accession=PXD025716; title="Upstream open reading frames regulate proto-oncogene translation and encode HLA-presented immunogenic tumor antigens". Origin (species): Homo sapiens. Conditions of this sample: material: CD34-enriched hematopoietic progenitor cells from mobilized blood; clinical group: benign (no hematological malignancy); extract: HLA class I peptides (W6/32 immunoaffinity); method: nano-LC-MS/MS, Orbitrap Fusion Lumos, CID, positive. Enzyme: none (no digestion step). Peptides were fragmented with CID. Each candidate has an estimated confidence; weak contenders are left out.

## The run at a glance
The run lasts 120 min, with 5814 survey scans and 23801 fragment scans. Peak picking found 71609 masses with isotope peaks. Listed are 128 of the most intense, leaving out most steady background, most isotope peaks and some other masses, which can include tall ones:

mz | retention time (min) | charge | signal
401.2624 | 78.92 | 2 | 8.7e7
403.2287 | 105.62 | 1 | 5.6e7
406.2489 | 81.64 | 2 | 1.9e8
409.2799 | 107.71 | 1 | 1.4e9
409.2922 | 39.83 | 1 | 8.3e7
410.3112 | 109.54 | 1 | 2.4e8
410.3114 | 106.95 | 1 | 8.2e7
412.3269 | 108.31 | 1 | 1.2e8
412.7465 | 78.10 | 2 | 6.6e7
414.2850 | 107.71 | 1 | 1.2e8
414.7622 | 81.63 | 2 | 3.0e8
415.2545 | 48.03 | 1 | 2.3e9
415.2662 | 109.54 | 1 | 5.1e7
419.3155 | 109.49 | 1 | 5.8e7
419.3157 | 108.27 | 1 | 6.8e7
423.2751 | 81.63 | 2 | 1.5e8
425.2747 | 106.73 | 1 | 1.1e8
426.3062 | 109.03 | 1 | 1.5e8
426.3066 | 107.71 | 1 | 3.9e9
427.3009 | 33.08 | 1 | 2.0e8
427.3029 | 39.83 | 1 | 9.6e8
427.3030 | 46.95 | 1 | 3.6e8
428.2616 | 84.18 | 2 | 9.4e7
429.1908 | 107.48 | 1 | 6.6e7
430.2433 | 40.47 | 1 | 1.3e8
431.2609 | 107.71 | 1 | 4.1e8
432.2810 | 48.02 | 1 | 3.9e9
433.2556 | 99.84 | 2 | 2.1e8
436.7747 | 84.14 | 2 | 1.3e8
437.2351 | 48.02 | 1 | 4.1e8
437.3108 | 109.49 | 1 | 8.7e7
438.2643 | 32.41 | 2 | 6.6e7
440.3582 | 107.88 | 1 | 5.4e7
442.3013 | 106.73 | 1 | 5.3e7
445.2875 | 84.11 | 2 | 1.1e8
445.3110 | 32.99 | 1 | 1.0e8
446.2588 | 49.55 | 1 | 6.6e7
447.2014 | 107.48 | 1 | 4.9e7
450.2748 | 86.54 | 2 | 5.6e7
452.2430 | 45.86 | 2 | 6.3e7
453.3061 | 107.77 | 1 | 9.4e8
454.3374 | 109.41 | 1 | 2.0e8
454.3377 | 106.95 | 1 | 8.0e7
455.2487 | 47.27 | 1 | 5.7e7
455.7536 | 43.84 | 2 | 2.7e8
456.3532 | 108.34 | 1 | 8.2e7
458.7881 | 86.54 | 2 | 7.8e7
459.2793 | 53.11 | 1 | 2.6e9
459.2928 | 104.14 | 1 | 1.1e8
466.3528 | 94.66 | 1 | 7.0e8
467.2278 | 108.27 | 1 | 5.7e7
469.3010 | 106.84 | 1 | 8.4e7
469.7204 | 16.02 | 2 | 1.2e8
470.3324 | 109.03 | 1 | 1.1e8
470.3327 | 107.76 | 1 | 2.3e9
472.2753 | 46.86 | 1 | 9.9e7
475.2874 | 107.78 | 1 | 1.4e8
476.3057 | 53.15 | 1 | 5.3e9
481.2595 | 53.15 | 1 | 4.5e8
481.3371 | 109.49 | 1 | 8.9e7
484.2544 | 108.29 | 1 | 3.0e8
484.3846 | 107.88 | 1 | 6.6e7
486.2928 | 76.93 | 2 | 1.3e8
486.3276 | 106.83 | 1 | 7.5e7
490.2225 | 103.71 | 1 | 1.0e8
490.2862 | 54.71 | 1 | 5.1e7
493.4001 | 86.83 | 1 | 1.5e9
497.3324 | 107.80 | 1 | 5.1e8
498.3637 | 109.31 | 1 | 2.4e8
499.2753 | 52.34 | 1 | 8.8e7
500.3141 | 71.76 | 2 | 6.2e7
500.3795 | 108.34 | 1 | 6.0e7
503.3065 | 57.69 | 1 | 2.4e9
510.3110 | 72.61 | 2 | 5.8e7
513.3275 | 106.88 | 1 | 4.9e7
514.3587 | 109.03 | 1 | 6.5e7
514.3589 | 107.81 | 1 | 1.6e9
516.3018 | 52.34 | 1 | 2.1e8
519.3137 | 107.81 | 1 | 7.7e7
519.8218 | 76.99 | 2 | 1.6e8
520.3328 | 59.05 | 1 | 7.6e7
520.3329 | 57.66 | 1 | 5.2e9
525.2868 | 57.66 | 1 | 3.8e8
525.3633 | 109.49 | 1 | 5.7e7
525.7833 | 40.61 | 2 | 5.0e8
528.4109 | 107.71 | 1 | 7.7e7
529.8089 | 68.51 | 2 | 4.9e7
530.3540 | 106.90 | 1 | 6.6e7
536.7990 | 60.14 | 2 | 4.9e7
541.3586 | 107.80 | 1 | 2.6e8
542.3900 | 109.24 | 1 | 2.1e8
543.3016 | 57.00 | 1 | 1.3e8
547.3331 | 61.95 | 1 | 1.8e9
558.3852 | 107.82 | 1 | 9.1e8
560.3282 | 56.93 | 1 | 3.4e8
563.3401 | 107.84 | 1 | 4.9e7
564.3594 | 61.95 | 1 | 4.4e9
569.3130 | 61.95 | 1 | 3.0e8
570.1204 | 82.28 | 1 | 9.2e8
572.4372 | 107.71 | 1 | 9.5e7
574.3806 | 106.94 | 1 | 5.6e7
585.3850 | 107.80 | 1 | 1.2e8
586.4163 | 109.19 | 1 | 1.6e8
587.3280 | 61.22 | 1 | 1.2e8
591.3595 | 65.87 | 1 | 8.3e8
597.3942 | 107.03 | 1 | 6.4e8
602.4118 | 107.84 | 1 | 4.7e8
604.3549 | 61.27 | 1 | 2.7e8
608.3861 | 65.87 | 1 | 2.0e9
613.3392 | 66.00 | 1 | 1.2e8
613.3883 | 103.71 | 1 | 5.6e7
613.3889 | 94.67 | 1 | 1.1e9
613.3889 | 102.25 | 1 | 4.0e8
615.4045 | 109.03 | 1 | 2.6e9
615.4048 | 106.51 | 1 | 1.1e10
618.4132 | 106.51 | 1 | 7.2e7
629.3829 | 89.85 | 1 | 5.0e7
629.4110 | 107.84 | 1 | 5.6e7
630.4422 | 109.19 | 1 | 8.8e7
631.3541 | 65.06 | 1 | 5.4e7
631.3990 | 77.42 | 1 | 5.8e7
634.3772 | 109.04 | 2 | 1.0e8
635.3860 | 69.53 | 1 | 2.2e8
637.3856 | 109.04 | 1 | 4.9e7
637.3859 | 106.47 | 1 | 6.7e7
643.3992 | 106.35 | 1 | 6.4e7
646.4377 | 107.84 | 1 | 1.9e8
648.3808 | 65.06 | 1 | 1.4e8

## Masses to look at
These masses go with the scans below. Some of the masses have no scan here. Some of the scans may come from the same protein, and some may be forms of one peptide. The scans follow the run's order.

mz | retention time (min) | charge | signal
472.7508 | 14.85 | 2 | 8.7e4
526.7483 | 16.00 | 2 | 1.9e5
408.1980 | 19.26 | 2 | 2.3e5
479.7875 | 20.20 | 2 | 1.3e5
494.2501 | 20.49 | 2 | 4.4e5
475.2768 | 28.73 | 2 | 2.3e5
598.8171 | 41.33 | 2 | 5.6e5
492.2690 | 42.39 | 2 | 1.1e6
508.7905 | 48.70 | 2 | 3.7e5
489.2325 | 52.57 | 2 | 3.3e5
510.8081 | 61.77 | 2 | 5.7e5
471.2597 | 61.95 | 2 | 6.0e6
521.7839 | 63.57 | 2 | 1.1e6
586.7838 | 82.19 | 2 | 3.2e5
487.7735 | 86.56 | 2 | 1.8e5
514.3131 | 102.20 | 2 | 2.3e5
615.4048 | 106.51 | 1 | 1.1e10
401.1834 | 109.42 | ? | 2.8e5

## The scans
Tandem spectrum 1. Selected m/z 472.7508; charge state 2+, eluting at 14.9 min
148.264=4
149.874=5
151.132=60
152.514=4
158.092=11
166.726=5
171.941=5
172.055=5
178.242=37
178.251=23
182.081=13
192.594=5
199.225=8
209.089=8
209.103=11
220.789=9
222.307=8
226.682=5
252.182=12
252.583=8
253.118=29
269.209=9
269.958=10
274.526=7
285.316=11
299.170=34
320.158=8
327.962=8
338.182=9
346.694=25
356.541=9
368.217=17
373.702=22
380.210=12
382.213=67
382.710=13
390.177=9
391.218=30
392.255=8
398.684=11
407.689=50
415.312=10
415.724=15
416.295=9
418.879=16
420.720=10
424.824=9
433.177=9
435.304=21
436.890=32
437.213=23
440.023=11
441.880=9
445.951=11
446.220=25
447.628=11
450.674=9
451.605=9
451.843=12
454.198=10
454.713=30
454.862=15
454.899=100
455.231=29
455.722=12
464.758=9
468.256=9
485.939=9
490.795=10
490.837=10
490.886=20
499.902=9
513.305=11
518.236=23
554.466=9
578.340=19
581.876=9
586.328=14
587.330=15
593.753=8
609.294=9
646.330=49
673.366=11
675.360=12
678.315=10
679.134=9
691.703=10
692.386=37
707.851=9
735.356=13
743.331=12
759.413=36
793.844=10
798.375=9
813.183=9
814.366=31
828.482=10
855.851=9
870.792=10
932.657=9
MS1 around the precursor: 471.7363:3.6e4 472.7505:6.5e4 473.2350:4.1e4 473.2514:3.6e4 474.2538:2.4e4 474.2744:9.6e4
Ions assigned: 158.092 a2 | 182.081 y1 | 253.118 y2 | 299.170 b3 | 338.182 b6-NH3^2 | 346.694 b6^2 | 373.702 b7-NH3^2 | 380.210 y6^2 | 382.213 b7^2 | 390.177 y3 | 518.236 y4 | 646.330 y5 | 675.360 b6-NH3 | 692.386 b6 | 759.413 y6
Possible identities:
1. NALKQHAY [very strong]
From: Serine/threonine-protein kinase RIO3 (RIOK3, O14730)

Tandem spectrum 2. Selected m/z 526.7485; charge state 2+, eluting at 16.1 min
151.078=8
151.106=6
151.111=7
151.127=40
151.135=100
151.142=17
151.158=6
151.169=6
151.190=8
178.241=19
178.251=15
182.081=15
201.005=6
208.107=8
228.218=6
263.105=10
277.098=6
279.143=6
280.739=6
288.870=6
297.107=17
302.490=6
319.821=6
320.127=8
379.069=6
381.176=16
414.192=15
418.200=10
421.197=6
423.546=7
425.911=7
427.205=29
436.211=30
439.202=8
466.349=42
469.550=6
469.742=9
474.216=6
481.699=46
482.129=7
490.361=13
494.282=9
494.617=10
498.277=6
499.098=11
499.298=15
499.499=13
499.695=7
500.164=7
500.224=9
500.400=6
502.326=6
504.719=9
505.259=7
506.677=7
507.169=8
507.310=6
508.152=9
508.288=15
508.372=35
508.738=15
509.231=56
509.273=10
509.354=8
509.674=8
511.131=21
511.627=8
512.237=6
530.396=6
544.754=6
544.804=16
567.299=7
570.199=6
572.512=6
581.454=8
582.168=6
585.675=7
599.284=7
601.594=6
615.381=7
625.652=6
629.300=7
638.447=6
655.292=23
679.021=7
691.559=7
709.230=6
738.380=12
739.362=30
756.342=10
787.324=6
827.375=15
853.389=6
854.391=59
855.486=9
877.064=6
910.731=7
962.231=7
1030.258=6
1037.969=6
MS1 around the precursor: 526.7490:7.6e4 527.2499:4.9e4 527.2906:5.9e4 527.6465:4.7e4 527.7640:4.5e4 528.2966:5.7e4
Ions assigned: 182.081 y1 | 208.107 b2-H2O | 279.143 b3-H2O | 297.107 y2 | 381.176 b4-NH3 | 414.192 y7^2 | 427.205 b8-H2O^2 | 436.211 b8^2 | 474.216 int. KTED | 508.288 b5-H2O | 509.273 b5-NH3 | 655.292 y5 | 738.380 b7-H2O | 739.362 b7-NH3 | 756.342 y6 | 827.375 y7 | 854.391 b8-NH3
Possible identities:
1. QPATKTEDY [very strong]
From: Mediator of RNA polymerase II transcription subunit 12 (MED12, Q93074)

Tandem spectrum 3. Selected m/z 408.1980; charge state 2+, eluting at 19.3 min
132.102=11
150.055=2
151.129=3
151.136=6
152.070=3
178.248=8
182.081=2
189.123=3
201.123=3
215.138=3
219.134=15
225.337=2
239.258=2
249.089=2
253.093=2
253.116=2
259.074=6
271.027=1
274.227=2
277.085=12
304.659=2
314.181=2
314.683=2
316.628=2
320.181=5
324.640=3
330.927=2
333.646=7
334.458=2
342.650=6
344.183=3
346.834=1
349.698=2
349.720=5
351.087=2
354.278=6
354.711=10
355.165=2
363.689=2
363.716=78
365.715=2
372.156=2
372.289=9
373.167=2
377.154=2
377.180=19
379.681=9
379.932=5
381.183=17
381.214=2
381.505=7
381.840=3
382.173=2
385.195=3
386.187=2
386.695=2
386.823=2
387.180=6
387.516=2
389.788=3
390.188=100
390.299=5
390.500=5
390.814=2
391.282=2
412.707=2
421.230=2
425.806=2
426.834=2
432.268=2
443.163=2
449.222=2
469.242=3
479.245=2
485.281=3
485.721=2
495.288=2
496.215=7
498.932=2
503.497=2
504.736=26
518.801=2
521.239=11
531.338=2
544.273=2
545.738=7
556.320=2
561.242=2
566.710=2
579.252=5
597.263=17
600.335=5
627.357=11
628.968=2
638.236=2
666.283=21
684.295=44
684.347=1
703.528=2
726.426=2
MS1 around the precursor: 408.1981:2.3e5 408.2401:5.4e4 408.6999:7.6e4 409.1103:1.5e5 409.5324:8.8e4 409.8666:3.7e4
Ions assigned: 132.102 y1 | 201.123 y2-H2O | 219.134 y2 | 253.093 b2 | 320.181 y3 | 333.646 b7-H2O^2 | 342.650 b7^2 | 377.154 b4-H2O | 421.230 y4 | 496.215 b5 | 579.252 b6-H2O | 597.263 b6 | 666.283 b7-H2O | 684.295 b7
Possible identities:
1. DHAATTSL [very strong]
From: Hypoxia-inducible factor 1-alpha (HIF1A, Q16665)

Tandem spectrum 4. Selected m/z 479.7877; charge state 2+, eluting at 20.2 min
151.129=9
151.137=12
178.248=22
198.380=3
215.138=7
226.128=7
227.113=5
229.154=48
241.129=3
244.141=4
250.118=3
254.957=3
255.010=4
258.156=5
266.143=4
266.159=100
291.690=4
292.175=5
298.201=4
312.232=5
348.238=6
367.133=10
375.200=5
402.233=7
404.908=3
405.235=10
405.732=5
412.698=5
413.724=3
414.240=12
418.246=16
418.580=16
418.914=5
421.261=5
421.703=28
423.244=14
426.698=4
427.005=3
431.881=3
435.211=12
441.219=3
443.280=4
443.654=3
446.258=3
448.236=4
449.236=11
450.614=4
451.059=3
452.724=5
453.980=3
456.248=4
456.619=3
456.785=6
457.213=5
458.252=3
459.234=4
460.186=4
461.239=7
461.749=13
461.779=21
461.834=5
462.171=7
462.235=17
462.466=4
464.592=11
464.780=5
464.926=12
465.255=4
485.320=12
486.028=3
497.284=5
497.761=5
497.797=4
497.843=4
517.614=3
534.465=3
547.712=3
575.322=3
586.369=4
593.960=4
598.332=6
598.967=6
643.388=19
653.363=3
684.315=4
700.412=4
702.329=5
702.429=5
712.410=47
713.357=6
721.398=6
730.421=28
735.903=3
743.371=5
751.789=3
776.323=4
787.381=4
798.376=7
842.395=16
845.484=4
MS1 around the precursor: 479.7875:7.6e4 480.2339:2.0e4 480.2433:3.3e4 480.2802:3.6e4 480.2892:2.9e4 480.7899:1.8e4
Ions assigned: 226.128 b2-H2O | 227.113 b2-NH3 | 229.154 y2 | 244.141 b2 | 405.235 b8-H2O^2 | 405.732 b8-NH3^2 | 414.240 b8^2 | 456.248 y5-H2O | 485.320 b4 | 586.369 b5 | 643.388 b6 | 702.429 a7 | 712.410 b7-H2O | 730.421 b7
Possible identities:
1. SRIKTGSPL [very strong]
From: Mediator of RNA polymerase II transcription subunit 12 (MED12, Q93074)

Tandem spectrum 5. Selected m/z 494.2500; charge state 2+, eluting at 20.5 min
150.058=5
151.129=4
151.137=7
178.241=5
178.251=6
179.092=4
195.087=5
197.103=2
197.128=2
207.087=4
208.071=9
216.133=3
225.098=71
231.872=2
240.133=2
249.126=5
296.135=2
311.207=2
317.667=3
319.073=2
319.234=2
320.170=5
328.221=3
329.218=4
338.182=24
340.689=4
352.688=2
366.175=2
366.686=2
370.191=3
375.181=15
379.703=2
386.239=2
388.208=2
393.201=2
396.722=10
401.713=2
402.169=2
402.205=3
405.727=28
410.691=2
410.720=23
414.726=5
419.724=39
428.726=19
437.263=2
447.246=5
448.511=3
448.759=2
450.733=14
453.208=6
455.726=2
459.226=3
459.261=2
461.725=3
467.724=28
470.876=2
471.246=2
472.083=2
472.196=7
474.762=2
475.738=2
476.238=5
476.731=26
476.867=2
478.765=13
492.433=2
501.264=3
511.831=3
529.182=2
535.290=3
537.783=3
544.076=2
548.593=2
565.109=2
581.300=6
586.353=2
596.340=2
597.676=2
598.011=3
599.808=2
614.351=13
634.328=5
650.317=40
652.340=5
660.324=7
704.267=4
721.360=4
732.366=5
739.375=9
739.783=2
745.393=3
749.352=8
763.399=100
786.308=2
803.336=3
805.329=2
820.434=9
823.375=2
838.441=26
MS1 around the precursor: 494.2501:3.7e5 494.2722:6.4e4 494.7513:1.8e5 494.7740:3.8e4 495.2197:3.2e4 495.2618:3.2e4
Ions assigned: 150.058 y1 | 197.103 a2 | 207.087 b2-H2O | 225.098 b2 | 249.126 y2 | 317.667 b6-H2O^2 | 320.170 b3-H2O | 338.182 b3 | 366.175 int. HLD | 370.191 b7^2 | 386.239 int. KASV | 410.720 b8-H2O^2 | 419.724 b8^2 | 450.733 y8^2 | 453.208 b4 | 535.290 y5 | 581.300 b5 | 634.328 b6-H2O | 650.317 y6 | 652.340 b6 | 721.360 b7-H2O | 739.375 b7 | 745.393 y7-H2O | 763.399 y7 | 820.434 b8-H2O | 838.441 b8
Possible identities:
1. SHLDKASVM [very strong]
From: Hypoxia-inducible factor 1-alpha (HIF1A, Q16665)

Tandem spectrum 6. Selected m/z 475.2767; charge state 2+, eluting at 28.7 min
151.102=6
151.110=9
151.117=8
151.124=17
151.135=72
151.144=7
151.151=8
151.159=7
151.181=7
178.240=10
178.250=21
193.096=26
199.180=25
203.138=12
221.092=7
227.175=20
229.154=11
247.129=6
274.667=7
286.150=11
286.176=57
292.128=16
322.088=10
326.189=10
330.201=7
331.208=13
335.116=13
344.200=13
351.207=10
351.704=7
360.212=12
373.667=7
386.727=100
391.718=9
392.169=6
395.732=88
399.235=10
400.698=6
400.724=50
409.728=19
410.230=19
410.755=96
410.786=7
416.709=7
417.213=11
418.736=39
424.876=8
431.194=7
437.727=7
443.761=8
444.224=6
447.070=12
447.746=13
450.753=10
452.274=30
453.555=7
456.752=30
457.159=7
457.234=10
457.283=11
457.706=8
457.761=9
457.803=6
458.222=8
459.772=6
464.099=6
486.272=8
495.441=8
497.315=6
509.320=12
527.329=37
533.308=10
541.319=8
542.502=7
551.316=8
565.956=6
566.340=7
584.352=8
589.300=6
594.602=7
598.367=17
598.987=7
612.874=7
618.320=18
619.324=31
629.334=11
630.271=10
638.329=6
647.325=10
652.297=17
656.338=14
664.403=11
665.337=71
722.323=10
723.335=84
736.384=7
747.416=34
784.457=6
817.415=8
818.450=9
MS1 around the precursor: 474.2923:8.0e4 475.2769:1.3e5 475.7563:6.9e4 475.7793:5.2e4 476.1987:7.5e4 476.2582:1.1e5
Ions assigned: 203.138 y2 | 286.150 b2 | 399.235 b3 | 400.724 b7-H2O^2 | 409.728 b7^2 | 410.230 b7^2 M+1 | 410.755 y7^2 | 509.320 b4-H2O | 527.329 b4 | 551.316 y5 | 566.340 b5-H2O | 584.352 b5 | 664.403 y6 | 747.416 b6 | 818.450 b7
Possible identities:
1. ERIKGYAL [very strong]
From: SH2 domain-containing protein 4A (SH2D4A, Q9H788)

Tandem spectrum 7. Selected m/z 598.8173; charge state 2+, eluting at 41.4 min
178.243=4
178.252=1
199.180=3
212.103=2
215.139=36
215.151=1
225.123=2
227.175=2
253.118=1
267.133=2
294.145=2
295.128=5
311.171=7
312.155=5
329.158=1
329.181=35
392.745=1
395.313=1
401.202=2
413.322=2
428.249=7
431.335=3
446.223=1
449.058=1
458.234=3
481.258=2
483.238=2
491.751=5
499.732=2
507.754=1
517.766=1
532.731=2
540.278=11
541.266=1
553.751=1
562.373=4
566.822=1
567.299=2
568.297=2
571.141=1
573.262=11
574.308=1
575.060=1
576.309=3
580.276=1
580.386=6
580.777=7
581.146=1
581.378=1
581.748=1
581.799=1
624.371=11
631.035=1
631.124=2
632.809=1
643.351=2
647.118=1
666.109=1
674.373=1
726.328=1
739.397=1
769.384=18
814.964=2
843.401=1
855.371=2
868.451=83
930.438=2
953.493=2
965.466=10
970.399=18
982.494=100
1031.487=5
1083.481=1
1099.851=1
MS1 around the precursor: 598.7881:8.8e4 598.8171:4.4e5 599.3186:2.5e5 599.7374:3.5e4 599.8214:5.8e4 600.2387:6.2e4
Ions assigned: 212.103 int. NP | 215.139 y2 | 311.171 y3-H2O | 312.155 y3-NH3 | 329.181 y3 | 428.249 y4 | 458.234 b4 | 483.238 b9-NH3^2 | 491.751 b9^2 | 540.278 b10^2 | 573.262 b5 | 624.371 y6 | 739.397 y7 | 769.384 b7 | 868.451 b8 | 953.493 y9 | 965.466 b9-NH3 | 982.494 b9
Possible identities:
1. SRVDDPVVNPV [very strong]
From: Protein Niban 1 (NIBAN1, Q9BZQ8)

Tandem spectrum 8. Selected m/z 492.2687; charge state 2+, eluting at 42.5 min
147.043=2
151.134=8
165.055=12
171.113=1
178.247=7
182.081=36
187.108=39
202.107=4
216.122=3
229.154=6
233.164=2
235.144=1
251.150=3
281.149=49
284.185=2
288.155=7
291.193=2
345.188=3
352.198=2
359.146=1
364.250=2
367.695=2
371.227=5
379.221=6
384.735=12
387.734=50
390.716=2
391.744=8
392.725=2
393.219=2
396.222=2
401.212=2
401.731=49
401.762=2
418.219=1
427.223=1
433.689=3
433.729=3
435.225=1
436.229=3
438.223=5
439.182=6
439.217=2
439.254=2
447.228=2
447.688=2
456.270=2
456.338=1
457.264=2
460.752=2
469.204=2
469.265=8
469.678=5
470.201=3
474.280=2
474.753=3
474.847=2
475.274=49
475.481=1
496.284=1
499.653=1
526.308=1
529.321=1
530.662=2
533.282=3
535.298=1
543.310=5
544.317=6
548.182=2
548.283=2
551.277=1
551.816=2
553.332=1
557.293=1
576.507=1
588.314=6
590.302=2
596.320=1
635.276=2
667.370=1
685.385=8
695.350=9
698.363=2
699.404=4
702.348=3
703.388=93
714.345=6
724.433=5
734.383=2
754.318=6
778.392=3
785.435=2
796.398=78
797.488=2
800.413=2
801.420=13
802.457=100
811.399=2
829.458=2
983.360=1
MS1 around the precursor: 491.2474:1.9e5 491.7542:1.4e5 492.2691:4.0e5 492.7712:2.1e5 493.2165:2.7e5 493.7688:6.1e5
Ions assigned: 171.113 int. GI | 182.081 y1 | 281.149 y2 | 352.198 b7^2 | 392.725 b8-H2O^2 | 393.219 b8-NH3^2 | 396.222 b4 | 401.731 b8^2 | 436.229 int. LQHG | 533.282 b5 | 588.314 y5 | 590.302 b6 | 703.388 b7 | 785.435 b8-NH3 | 802.457 b8 | 829.458 y7
Possible identities:
1. GPLQHGIVY [very strong]
From: Cytosolic purine 5'-nucleotidase (NT5C2, P49902)
Probably co-isolated: HLPAEFTPA/2 at m/z 491.75, with 187.108 y2 | 251.150 b2 | 288.155 y3 | 435.225 y4 | 548.283 b5 | 695.350 b6 | 796.398 b7

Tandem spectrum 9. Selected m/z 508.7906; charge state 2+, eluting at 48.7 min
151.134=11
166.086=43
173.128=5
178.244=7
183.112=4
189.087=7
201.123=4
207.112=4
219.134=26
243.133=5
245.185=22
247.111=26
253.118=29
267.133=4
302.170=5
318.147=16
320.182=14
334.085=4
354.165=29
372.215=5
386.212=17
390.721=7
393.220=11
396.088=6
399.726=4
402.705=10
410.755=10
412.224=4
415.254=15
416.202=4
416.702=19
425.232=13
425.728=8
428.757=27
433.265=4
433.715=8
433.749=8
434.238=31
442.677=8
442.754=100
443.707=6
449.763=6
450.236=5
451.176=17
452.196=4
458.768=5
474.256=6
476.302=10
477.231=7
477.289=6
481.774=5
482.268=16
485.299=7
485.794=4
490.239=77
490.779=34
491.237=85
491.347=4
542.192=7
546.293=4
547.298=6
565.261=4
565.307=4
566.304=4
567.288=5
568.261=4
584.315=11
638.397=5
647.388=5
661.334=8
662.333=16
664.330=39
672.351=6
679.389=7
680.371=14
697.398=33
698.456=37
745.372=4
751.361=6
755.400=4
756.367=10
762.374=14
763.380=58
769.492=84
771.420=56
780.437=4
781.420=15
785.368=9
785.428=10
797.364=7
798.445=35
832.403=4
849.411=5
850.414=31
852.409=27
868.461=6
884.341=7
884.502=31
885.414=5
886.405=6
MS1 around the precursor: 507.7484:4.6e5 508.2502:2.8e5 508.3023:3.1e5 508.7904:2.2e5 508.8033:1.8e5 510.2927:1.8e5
Ions assigned: 201.123 y2-H2O | 219.134 y2 | 302.170 y3-H2O | 320.182 y3 | 386.212 a3 | 390.721 b7-H2O^2 | 399.726 b7^2 | 415.254 y4-H2O | 433.265 y4 | 434.238 b8-H2O^2 | 566.304 b5-H2O | 567.288 b5-NH3 | 584.315 b5 | 679.389 b6-H2O | 680.371 b6-NH3 | 697.398 b6 | 780.437 b7-H2O | 781.420 b7-NH3 | 798.445 b7
Possible identities:
1. QREGLLTSL [strong]
From: Mediator of RNA polymerase II transcription subunit 12 (MED12, Q93074) (or a close relative)
Probably co-isolated: VM(+15.99)APRTVLL/2 at m/z 508.30, with 245.185 y2 | 247.111 b2 | 318.147 b3 | 672.351 b6 | 698.456 y6 | 769.492 y7 | 771.420 b7 | 884.502 b8

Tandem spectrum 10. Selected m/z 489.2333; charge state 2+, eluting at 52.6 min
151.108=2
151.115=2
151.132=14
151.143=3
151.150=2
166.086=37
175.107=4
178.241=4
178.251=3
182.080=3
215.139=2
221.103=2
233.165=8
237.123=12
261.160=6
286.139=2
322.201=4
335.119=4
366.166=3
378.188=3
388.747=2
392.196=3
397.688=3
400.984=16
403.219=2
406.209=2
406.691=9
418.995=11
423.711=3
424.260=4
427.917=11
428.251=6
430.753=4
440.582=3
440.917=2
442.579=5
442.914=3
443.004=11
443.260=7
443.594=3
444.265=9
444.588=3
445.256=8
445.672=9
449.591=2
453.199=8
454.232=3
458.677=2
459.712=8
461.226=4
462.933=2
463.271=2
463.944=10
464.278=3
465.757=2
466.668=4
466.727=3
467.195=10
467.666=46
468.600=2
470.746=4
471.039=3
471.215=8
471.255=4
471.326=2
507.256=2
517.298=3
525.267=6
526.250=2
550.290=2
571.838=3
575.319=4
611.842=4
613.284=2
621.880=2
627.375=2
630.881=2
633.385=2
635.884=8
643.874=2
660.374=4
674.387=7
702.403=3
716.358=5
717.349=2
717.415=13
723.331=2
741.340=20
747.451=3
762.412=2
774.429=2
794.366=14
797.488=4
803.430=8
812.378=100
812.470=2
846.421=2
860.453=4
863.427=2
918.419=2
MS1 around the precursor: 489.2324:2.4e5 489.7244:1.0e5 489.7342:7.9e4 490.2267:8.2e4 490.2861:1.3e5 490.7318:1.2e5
Ions assigned: 166.086 y1 | 237.123 y2 | 366.166 y3 | 453.199 y4 | 454.232 b4 | 507.256 b5-H2O | 525.267 b5 | 723.331 b7-H2O | 741.340 b7 | 794.366 b8-H2O | 812.378 b8
Possible identities:
1. EPLNASEAF [very strong]
From: MAD2L1-binding protein (MAD2L1BP, Q15013)
Probably co-isolated: KLDAFVEGV/2 at m/z 489.27, with 175.107 y2 | 403.219 y4 | 428.251 b4 | 550.290 y5 | 575.319 b5 | 674.387 b6 | 803.430 b7 | 860.453 b8

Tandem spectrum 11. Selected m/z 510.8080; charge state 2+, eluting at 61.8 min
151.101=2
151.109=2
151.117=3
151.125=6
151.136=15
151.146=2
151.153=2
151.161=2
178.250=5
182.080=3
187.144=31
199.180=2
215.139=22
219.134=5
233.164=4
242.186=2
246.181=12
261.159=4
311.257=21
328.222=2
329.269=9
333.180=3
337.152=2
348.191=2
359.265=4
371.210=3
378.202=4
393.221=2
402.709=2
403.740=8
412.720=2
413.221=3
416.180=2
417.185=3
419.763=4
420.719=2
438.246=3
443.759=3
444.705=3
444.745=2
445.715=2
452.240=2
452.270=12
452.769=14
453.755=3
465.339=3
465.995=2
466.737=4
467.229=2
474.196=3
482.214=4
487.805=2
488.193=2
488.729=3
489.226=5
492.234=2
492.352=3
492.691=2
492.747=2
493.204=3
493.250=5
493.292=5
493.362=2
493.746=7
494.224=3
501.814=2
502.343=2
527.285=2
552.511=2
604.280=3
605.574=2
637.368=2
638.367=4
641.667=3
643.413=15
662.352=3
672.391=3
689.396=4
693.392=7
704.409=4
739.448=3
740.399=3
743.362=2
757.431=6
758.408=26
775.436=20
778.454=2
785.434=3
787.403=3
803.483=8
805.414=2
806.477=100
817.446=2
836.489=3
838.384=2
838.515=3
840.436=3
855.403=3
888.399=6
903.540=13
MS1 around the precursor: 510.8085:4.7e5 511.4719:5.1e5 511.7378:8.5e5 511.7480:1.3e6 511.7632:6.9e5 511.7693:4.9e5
Ions assigned: 187.144 a2 | 215.139 b2 | 242.186 int. LK | 246.181 y2 | 359.265 y3 | 378.202 b3 | 403.740 y7^2 | 443.759 b8-NH3^2 | 452.270 b8^2 | 643.413 y6 | 662.352 b6 | 757.431 b7-H2O | 758.408 b7-NH3 | 775.436 b7 | 806.477 y7
Possible identities:
1. TLYGNLLKV [very strong]
From: Cytosolic purine 5'-nucleotidase (NT5C2, P49902)

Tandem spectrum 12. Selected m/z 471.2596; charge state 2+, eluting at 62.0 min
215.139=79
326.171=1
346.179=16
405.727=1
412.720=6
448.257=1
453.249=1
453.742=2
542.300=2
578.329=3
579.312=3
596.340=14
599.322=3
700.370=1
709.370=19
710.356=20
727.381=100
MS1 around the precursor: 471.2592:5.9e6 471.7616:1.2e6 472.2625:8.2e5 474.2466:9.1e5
Ions assigned: 215.139 y2 | 326.171 b3-NH3 | 346.179 y3 | 542.300 y5 | 578.329 b6-H2O | 579.312 b6-NH3 | 596.340 b6 | 599.322 y6 | 700.370 y7 | 709.370 b7-H2O | 710.356 b7-NH3 | 727.381 b7
Possible identities:
1. QLTGPVMPV [very strong]
From: Large ribosomal subunit protein eL13 (RPL13, P26373)

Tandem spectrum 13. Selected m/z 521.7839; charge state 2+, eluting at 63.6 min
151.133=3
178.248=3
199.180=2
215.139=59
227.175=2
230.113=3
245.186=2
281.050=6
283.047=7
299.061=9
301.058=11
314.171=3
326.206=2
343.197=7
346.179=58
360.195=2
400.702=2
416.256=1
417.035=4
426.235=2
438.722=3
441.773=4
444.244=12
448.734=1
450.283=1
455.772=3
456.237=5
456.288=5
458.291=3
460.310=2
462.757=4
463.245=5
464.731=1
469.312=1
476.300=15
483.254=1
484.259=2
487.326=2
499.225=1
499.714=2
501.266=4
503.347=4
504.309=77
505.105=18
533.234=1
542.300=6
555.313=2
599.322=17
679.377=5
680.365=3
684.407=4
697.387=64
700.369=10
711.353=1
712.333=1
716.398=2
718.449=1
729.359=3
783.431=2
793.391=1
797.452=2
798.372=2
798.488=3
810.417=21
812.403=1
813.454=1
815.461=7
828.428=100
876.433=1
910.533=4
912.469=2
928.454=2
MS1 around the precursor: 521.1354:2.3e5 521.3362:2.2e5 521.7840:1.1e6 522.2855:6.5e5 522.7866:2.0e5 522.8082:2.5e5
Compared with scan 12, this peptide measures about 101.05 Da heavier. The peaks in common include scan 12's y2, y3, y5, y6 and y7. Shifted by that mass: scan 12's b6 to 697.387 (b7 here), b7 to 828.428 (b8 here).
Ions assigned: 215.139 y2 | 230.113 b2 | 343.197 b3 | 346.179 y3 | 426.235 b4-H2O | 444.244 b4 | 483.254 b5-H2O | 501.266 b5 | 542.300 y5 | 599.322 y6 | 679.377 b7-H2O | 680.365 b7-NH3 | 697.387 b7 | 700.369 y7 | 810.417 b8-H2O | 813.454 y8 | 828.428 b8
Possible identities:
1. TQLTGPVMPV [very strong]
From: Large ribosomal subunit protein eL13 (RPL13, P26373)

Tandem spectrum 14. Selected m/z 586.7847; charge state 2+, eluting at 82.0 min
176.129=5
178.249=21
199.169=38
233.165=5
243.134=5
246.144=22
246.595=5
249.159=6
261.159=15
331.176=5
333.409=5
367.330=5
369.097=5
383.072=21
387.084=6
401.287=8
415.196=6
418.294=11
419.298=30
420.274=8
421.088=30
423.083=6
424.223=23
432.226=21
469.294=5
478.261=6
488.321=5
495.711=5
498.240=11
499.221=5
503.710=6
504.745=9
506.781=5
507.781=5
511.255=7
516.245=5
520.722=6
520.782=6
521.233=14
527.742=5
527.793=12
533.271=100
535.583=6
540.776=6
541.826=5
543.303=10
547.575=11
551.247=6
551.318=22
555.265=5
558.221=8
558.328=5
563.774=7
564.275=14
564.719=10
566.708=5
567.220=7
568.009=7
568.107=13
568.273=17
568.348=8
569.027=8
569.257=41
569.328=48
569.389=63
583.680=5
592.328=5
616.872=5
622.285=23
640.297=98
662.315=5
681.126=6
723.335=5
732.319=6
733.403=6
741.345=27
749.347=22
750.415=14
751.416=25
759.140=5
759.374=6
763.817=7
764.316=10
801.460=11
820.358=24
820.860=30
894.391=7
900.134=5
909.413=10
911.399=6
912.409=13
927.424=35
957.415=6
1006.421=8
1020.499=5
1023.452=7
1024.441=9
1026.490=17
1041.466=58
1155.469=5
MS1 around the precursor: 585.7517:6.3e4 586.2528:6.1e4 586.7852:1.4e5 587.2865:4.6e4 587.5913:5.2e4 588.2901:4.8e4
Ions assigned: 233.165 a2 | 246.144 y2 | 261.159 b2 | 415.196 y3-NH3 | 424.223 b3 | 432.226 y3 | 511.255 b4 | 516.245 y4-NH3 | 533.271 y4 | 622.285 b5-H2O | 640.297 b5 | 662.315 y5 | 723.335 b6-H2O | 732.319 y6-NH3 | 741.345 b6 | 749.347 y6 | 894.391 y7-H2O | 909.413 b7-H2O | 912.409 y7 | 927.424 b7 | 1023.452 b8-H2O | 1024.441 b8-NH3 | 1041.466 b8
Possible identities:
1. FLYSETWNI [very strong]
From: Cytochrome b (MT-CYB, P00156)

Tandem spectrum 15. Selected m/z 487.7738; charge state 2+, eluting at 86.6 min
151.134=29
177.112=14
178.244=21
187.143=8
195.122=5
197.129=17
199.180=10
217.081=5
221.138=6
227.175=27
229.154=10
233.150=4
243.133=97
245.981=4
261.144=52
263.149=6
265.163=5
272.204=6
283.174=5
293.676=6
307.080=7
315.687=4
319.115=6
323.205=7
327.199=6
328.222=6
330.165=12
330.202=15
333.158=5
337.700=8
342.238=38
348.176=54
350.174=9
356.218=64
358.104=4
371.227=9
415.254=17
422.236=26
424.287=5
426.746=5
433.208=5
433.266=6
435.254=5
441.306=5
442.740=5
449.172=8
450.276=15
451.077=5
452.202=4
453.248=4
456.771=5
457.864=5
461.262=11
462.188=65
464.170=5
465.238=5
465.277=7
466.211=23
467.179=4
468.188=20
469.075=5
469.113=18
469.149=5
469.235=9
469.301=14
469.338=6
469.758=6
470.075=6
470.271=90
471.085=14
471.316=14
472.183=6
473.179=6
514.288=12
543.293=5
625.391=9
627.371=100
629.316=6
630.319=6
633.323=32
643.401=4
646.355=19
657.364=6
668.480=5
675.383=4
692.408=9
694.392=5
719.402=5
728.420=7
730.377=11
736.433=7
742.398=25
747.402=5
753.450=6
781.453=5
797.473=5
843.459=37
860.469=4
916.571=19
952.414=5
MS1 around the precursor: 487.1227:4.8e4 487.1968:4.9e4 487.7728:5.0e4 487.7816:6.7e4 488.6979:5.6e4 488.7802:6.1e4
Ions assigned: 187.143 a2 | 197.129 b2-H2O | 233.150 y2 | 328.222 b3 | 330.165 y3-H2O | 348.176 y3 | 461.262 y4 | 514.288 b5 | 627.371 b6 | 629.316 y6-H2O | 742.398 b7
Possible identities:
1. TLIDALDTL [strong]
From: ER degradation-enhancing alpha-mannosidase-like protein 2 (EDEM2, Q9BV94)

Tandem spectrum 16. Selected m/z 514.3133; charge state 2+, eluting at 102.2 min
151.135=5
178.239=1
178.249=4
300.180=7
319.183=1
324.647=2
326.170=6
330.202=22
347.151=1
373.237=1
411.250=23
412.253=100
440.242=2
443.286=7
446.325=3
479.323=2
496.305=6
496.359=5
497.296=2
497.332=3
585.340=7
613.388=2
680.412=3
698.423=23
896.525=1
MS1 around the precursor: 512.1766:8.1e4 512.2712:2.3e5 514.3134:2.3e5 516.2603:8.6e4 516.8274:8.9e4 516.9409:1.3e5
Ions assigned: 330.202 y3 | 443.286 y4 | 585.340 b5 | 680.412 b6-H2O | 698.423 b6 | 896.525 b8
Possible identities:
1. ALTWLIPTL [strong]
From: GATA zinc finger domain-containing protein 1 (GATAD1, Q8WUU5)

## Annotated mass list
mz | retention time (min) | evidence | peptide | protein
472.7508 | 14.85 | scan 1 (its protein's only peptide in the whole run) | NALKQHAY | RIOK3 (rests on one peptide)
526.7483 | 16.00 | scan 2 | QPATKTEDY | MED12
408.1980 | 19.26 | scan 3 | DHAATTSL | HIF1A
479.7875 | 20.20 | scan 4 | SRIKTGSPL | MED12
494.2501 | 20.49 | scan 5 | SHLDKASVM | HIF1A
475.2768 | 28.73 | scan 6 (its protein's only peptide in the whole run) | ERIKGYAL | SH2D4A (rests on one peptide)
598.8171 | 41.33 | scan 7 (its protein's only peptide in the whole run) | SRVDDPVVNPV | NIBAN1 (rests on one peptide)
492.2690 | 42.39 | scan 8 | GPLQHGIVY | NT5C2
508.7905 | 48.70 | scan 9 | QREGLLTSL | MED12 (or a close relative)
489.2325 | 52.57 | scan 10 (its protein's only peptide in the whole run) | EPLNASEAF | MAD2L1BP (rests on one peptide)
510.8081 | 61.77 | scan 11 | TLYGNLLKV | NT5C2
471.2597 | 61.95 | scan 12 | QLTGPVMPV | RPL13
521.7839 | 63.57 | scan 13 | TQLTGPVMPV | RPL13
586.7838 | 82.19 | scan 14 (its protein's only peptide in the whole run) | FLYSETWNI | MT-CYB (rests on one peptide)
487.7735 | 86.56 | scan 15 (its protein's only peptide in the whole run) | TLIDALDTL | EDEM2 (rests on one peptide)
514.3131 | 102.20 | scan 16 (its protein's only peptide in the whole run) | ALTWLIPTL | GATAD1 (rests on one peptide)
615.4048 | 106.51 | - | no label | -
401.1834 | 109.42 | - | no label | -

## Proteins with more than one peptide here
- Scans 2, 4 and 9: 3 peptides of Mediator of RNA polymerase II transcription subunit 12 (MED12, Q93074). These scans cover residues 386-394, 1495-1503 and 1794-1802 of its 2177 residues. 1 of the peptides could also come from a close relative.
- Scans 3 and 5: 2 peptides of Hypoxia-inducible factor 1-alpha (HIF1A, Q16665). These scans cover residues 52-60 and 743-750 of its 826 residues.
- Scans 8 and 11: 2 peptides of Cytosolic purine 5'-nucleotidase (NT5C2, P49902). These scans cover residues 104-112 and 319-327 of its 561 residues.
- Scans 12 and 13: 2 peptides of Large ribosomal subunit protein eL13 (RPL13, P26373). These scans cover residues 148-157 of its 211 residues.